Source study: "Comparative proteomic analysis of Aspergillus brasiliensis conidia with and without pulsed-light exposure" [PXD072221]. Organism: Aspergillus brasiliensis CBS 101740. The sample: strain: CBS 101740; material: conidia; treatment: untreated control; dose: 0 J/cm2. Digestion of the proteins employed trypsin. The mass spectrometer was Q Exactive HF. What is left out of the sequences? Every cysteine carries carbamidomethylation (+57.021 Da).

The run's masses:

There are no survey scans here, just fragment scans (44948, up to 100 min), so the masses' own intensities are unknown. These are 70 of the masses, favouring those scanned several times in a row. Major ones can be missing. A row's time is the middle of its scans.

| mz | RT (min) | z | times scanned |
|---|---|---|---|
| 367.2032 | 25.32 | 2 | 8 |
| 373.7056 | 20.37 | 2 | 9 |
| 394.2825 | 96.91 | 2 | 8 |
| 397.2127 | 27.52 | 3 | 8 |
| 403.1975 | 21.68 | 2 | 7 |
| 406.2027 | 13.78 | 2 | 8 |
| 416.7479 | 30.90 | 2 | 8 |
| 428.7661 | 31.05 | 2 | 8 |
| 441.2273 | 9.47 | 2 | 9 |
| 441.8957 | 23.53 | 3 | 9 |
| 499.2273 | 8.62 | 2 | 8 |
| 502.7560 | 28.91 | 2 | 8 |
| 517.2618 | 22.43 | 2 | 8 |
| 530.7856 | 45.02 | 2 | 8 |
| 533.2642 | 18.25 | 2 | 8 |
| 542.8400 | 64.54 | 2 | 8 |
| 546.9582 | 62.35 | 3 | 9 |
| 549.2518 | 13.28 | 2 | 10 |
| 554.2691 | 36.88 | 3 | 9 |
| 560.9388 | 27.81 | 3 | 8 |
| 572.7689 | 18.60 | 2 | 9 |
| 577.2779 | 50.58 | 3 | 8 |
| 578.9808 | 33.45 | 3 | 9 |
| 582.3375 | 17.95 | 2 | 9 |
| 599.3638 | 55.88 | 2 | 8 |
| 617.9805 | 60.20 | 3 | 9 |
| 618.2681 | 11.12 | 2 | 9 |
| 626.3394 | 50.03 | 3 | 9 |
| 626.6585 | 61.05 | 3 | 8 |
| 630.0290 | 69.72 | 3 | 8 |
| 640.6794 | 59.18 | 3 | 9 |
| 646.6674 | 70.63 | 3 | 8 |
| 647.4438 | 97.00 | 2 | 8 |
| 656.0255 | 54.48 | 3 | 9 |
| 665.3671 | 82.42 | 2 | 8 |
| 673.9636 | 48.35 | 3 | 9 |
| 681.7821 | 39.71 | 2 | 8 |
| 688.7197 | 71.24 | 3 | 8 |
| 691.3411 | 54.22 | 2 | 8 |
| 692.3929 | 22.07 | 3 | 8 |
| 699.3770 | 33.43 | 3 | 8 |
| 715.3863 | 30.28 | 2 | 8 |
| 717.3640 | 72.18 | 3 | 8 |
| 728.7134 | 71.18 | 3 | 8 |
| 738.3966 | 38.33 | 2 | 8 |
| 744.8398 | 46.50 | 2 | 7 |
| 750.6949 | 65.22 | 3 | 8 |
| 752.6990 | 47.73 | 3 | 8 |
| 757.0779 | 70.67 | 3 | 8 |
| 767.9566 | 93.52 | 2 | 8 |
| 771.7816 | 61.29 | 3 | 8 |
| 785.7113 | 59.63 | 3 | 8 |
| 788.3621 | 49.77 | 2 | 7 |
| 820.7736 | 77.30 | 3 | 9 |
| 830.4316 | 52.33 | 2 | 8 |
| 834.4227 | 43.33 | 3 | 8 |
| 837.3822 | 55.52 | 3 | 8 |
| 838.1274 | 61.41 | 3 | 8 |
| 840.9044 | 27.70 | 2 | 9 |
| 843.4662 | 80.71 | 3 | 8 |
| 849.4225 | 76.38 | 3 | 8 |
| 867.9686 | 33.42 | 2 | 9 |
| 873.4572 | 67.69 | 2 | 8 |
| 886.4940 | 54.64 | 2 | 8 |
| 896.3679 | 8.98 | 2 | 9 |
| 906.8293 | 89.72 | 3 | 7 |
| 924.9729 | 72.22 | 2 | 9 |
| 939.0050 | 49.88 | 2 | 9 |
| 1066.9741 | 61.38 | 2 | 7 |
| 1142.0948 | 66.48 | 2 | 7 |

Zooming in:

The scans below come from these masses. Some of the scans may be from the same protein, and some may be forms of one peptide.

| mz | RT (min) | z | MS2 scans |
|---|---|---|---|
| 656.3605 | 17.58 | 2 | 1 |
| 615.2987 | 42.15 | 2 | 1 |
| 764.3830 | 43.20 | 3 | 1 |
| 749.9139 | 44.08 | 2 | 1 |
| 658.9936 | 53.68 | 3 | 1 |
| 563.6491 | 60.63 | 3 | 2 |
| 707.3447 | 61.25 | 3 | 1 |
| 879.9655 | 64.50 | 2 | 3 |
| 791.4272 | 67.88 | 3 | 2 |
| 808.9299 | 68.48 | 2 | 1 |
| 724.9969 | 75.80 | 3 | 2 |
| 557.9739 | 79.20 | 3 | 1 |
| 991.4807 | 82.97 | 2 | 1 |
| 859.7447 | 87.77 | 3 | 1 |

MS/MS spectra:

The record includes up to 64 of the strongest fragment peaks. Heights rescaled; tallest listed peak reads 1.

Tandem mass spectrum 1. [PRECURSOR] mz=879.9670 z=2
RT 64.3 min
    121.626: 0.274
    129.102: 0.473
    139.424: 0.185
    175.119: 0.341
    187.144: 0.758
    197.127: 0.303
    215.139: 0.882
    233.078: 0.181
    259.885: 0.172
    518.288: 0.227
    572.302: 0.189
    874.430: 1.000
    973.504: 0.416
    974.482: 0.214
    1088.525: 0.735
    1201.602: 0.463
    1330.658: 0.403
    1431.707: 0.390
Top hit: TLLTEIDVGNGQTELR 99%
Protein: Phosphoribosylformylglycinamidine synthase (ASPBRDRAFT_118215, A0A1L9UVU0)
Ions assigned: {"y1": 175.119, "a2": 187.144, "b2-H2O": 197.127, "b2": 215.139, "y4": 518.288, "y8": 874.430, "y9": 973.504, "y10": 1088.525, "y11": 1201.602, "y12": 1330.658, "y13": 1431.707}

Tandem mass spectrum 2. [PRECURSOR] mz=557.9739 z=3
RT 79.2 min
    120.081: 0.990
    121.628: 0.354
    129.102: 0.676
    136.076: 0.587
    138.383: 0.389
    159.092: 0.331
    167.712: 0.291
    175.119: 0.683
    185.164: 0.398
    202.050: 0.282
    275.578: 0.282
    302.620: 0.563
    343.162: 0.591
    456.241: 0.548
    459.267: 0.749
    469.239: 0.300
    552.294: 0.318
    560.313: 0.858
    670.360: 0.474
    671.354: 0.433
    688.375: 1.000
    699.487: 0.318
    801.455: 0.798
Top hit: INDIIDSVLQTGVQR as its M+1 isotope 99%
Protein: Cytoskeleton assembly control protein Sla2 (ASPBRDRAFT_61705, A0A1L9V320)
Ions assigned: {"y1": 175.119, "b3": 343.162, "b4": 456.241, "y4": 459.267, "b5-NH3": 552.294, "y5": 560.313, "y6-H2O": 670.360, "y6-NH3": 671.354, "y6": 688.375, "y7": 801.455}

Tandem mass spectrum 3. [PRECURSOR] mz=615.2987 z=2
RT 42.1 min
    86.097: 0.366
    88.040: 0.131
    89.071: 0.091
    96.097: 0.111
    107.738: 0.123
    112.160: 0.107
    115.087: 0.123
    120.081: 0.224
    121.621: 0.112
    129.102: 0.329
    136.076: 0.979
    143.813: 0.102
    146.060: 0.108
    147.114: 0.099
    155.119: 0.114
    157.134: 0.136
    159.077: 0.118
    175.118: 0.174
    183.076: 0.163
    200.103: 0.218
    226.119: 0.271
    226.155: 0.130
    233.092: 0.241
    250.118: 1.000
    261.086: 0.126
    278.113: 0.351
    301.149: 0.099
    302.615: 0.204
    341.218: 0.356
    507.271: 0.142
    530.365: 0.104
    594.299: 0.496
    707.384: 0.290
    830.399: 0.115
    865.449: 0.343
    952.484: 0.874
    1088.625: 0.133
Top hit: NYSSALSFANR 99%
Protein: Coatomer subunit alpha (ASPBRDRAFT_196184, A0A1L9UK38)
Ions assigned: {"immonium L/I": 86.097, "immonium F": 120.081, "immonium Y": 136.076, "SA internal": 159.077, "y1": 175.118, "a2": 250.118, "b2-NH3": 261.086, "b2": 278.113, "y4": 507.271, "y5": 594.299, "y6": 707.384, "y8": 865.449, "y9": 952.484}

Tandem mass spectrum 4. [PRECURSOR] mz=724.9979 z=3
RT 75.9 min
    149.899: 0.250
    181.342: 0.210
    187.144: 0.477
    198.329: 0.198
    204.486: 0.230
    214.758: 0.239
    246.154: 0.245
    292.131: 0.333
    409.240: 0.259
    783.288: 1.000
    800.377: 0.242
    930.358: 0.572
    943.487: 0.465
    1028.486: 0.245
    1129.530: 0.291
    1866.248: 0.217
Top hit: HEGDATGDFITIDDFEVYK as its M+1 isotope 90%
Protein: Dienelactone hydrolase domain-containing protein (ASPBRDRAFT_135409, A0A1L9U7C7)
Ions assigned: {"y3": 409.240, "b8": 783.288, "y6": 800.377, "b9": 930.358, "y8": 1028.486, "y9": 1129.530}

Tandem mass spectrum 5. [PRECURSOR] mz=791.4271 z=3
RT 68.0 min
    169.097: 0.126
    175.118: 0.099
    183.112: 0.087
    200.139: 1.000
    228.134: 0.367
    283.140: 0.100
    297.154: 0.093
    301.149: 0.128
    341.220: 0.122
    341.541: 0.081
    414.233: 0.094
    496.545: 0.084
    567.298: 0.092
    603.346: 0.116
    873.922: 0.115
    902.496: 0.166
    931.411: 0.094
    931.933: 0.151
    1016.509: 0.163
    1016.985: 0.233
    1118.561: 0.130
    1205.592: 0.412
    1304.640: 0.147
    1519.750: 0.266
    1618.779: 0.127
Top hit: NILNSVLVNTVSSEAEVEQAKK 90%
Protein: Coatomer subunit alpha (ASPBRDRAFT_196184, A0A1L9UK38)
Ions assigned: {"a2": 200.139, "b2": 228.134, "NSV-H2O internal": 283.140, "NSV internal": 301.149, "b3": 341.220, "LNSV internal": 414.233, "y5": 603.346, "y8": 902.496, "y10": 1118.561, "y11": 1205.592, "y14": 1519.750}

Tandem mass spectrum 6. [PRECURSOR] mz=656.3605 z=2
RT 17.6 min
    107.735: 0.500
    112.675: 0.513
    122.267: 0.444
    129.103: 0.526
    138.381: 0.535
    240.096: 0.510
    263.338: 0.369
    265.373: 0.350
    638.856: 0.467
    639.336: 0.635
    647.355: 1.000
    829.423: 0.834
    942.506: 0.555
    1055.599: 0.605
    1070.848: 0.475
Top hit: QQLLAQQQAQR 90%
Protein: Cytoskeleton assembly control protein Sla2 (ASPBRDRAFT_61705, A0A1L9V320)
Ions assigned: {"b2-NH3": 240.096, "p-H2O²⁺": 647.355, "y7": 829.423, "y8": 942.506, "y9": 1055.599}

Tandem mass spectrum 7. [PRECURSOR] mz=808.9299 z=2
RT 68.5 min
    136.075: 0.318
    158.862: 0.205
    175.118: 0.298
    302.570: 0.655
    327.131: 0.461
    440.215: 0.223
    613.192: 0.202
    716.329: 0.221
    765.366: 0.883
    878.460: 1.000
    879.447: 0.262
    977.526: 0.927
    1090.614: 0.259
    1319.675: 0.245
Top hit: LSPNDLVLSTDSLSR 90%
Protein: Uncharacterized protein (ASPBRDRAFT_123307, A0A1L9UL52)
Ions assigned: {"y1": 175.118, "PND internal": 327.131, "PNDL internal": 440.215, "y7": 765.366, "y8": 878.460, "y9": 977.526, "y10": 1090.614, "y12": 1319.675}

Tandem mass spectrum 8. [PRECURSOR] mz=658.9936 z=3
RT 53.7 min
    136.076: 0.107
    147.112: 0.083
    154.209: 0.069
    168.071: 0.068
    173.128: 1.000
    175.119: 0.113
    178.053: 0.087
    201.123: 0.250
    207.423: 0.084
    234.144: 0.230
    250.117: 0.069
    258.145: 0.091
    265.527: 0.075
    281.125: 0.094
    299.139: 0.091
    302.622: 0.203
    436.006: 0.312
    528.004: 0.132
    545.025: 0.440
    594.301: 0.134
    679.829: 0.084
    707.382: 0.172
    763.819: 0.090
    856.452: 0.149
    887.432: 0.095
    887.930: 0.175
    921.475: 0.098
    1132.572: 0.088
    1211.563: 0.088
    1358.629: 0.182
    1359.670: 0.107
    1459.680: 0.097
Top hit: no peptide assigned

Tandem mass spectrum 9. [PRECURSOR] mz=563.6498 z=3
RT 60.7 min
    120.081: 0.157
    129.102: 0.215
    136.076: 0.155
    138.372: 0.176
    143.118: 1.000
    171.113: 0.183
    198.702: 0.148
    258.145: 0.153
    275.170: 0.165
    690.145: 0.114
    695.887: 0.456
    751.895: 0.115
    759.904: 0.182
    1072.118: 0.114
Top hit: GLQSFRLEGLEALQK 60%; else none of these 40%
Protein: Cytoskeleton assembly control protein Sla2 (ASPBRDRAFT_61705, A0A1L9V320), if the peptide is right
Ions assigned: {"immonium F": 120.081, "y1-H2O": 129.102, "a2": 143.118, "b2": 171.113, "y2-NH3": 258.145, "y2": 275.170, "y12²⁺": 695.887, "y13²⁺": 759.904}

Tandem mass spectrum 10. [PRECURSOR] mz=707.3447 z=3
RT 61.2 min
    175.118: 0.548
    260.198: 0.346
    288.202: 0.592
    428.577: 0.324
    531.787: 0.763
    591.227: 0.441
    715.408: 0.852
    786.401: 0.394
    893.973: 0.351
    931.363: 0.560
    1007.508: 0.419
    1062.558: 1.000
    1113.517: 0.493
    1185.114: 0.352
Top hit: VDADREAQLDYEQLADLR 60%; else none of these 40%
Protein: Uncharacterized protein (ASPBRDRAFT_123307, A0A1L9UL52), if the peptide is right
Ions assigned: {"y1": 175.118, "y2": 288.202, "y6": 715.408, "y8": 1007.508, "b10": 1113.517}

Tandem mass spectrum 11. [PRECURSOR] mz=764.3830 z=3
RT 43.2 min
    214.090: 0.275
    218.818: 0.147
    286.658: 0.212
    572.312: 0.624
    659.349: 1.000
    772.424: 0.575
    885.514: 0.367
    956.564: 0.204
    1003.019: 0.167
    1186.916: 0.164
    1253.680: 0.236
Top hit: TGEAM(ox)AM(ox)GEKPSLALISPAASAR 60%; else none of these 40%
Protein: Phosphoribosylformylglycinamidine synthase (ASPBRDRAFT_118215, A0A1L9UVU0), if the peptide is right
Ions assigned: {"y6²⁺": 286.658, "y6": 572.312, "y7": 659.349, "y8": 772.424, "y9": 885.514, "y10": 956.564}

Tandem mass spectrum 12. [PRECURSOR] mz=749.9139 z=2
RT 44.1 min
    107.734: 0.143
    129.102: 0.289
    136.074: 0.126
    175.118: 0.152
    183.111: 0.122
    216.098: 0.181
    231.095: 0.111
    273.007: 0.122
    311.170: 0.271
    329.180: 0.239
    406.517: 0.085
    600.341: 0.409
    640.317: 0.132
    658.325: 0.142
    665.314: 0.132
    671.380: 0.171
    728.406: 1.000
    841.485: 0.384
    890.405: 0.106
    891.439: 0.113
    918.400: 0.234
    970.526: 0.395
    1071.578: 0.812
Top hit: ISQVTEIGAPASGLR 99%
Protein: Coatomer subunit alpha (ASPBRDRAFT_196184, A0A1L9UK38)
Ions assigned: {"y1": 175.118, "b2-H2O": 183.111, "SQ internal": 216.098, "TE internal": 231.095, "b3-H2O": 311.170, "b3": 329.180, "y6": 600.341, "y7": 671.380, "y8": 728.406, "y9": 841.485, "y10": 970.526, "y11": 1071.578}

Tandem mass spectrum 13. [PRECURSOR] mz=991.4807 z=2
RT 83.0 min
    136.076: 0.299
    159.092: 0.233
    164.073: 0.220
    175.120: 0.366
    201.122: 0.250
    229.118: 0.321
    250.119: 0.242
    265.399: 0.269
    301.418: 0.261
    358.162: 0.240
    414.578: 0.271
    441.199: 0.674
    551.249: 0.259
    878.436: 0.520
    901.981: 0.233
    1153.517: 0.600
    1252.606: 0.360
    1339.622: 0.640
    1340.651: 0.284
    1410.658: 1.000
Top hit: DLETIASVDLQEGYAAMR 90%
Protein: Coatomer subunit alpha (ASPBRDRAFT_196184, A0A1L9UK38)
Ions assigned: {"immonium Y": 136.076, "y1": 175.120, "a2": 201.122, "b2": 229.118, "b3": 358.162, "b4-H2O": 441.199, "y10": 1153.517, "y11": 1252.606, "y12": 1339.622, "y13": 1410.658}

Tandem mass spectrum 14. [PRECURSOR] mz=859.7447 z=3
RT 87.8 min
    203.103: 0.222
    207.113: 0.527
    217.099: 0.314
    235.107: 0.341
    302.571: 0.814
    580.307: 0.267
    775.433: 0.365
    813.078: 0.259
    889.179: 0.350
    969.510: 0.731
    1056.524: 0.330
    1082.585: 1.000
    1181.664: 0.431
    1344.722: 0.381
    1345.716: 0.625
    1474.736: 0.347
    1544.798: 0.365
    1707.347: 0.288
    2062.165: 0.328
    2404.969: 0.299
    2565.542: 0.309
Top hit: FSTESSASSFAEYVISDFLFGKR as its M+2 isotope 90%
Protein: Zinc metalloprotease (ASPBRDRAFT_31025, A0A1L9UI68)
Ions assigned: {"a2": 207.113, "b2-H2O": 217.099, "b2": 235.107, "y8": 969.510, "y9": 1082.585, "y10": 1181.664, "y11": 1344.722, "y11+i": 1345.716, "y13": 1544.798}

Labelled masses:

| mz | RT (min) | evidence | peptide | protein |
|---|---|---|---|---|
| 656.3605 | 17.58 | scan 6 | QQLLAQQQAQR | Cytoskeleton assembly control protein Sla2 (A0A1L9V320) |
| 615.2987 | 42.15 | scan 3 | NYSSALSFANR | Coatomer subunit alpha (A0A1L9UK38) |
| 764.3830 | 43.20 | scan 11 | TGEAM(ox)AM(ox)GEKPSLALISPAASAR (uncertain) | Phosphoribosylformylglycinamidine synthase (A0A1L9UVU0), if the peptide is right |
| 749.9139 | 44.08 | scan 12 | ISQVTEIGAPASGLR | Coatomer subunit alpha (A0A1L9UK38) |
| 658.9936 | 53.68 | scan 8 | not assigned | - |
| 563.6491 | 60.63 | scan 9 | GLQSFRLEGLEALQK (uncertain) | Cytoskeleton assembly control protein Sla2 (A0A1L9V320), if the peptide is right |
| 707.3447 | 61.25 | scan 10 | VDADREAQLDYEQLADLR (uncertain) | Uncharacterized protein (A0A1L9UL52), if the peptide is right |
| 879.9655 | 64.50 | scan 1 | TLLTEIDVGNGQTELR | Phosphoribosylformylglycinamidine synthase (A0A1L9UVU0) |
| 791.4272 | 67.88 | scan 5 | NILNSVLVNTVSSEAEVEQAKK | Coatomer subunit alpha (A0A1L9UK38) |
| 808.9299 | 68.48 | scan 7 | LSPNDLVLSTDSLSR | Uncharacterized protein (A0A1L9UL52) |
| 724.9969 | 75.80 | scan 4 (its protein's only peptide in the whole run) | HEGDATGDFITIDDFEVYK as its M+1 isotope | Dienelactone hydrolase domain-containing protein (A0A1L9U7C7) (rests on one peptide) |
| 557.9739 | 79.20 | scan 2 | INDIIDSVLQTGVQR as its M+1 isotope | Cytoskeleton assembly control protein Sla2 (A0A1L9V320) |
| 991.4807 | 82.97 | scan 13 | DLETIASVDLQEGYAAMR | Coatomer subunit alpha (A0A1L9UK38) |
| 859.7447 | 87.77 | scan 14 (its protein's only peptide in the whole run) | FSTESSASSFAEYVISDFLFGKR as its M+2 isotope | Zinc metalloprotease (A0A1L9UI68) (rests on one peptide) |

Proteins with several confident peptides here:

- Scans 2 and 6: 2 peptides of Cytoskeleton assembly control protein Sla2 (ASPBRDRAFT_61705, A0A1L9V320). These scans cover residues 329-339 and 634-648 of its 1043 residues. Scan 9 may belong here too.
- Scans 3, 5, 12 and 13: 4 peptides of Coatomer subunit alpha (ASPBRDRAFT_196184, A0A1L9UK38). These scans cover residues 989-1006, 1019-1040, 1105-1115 and 1191-1205 of its 1212 residues.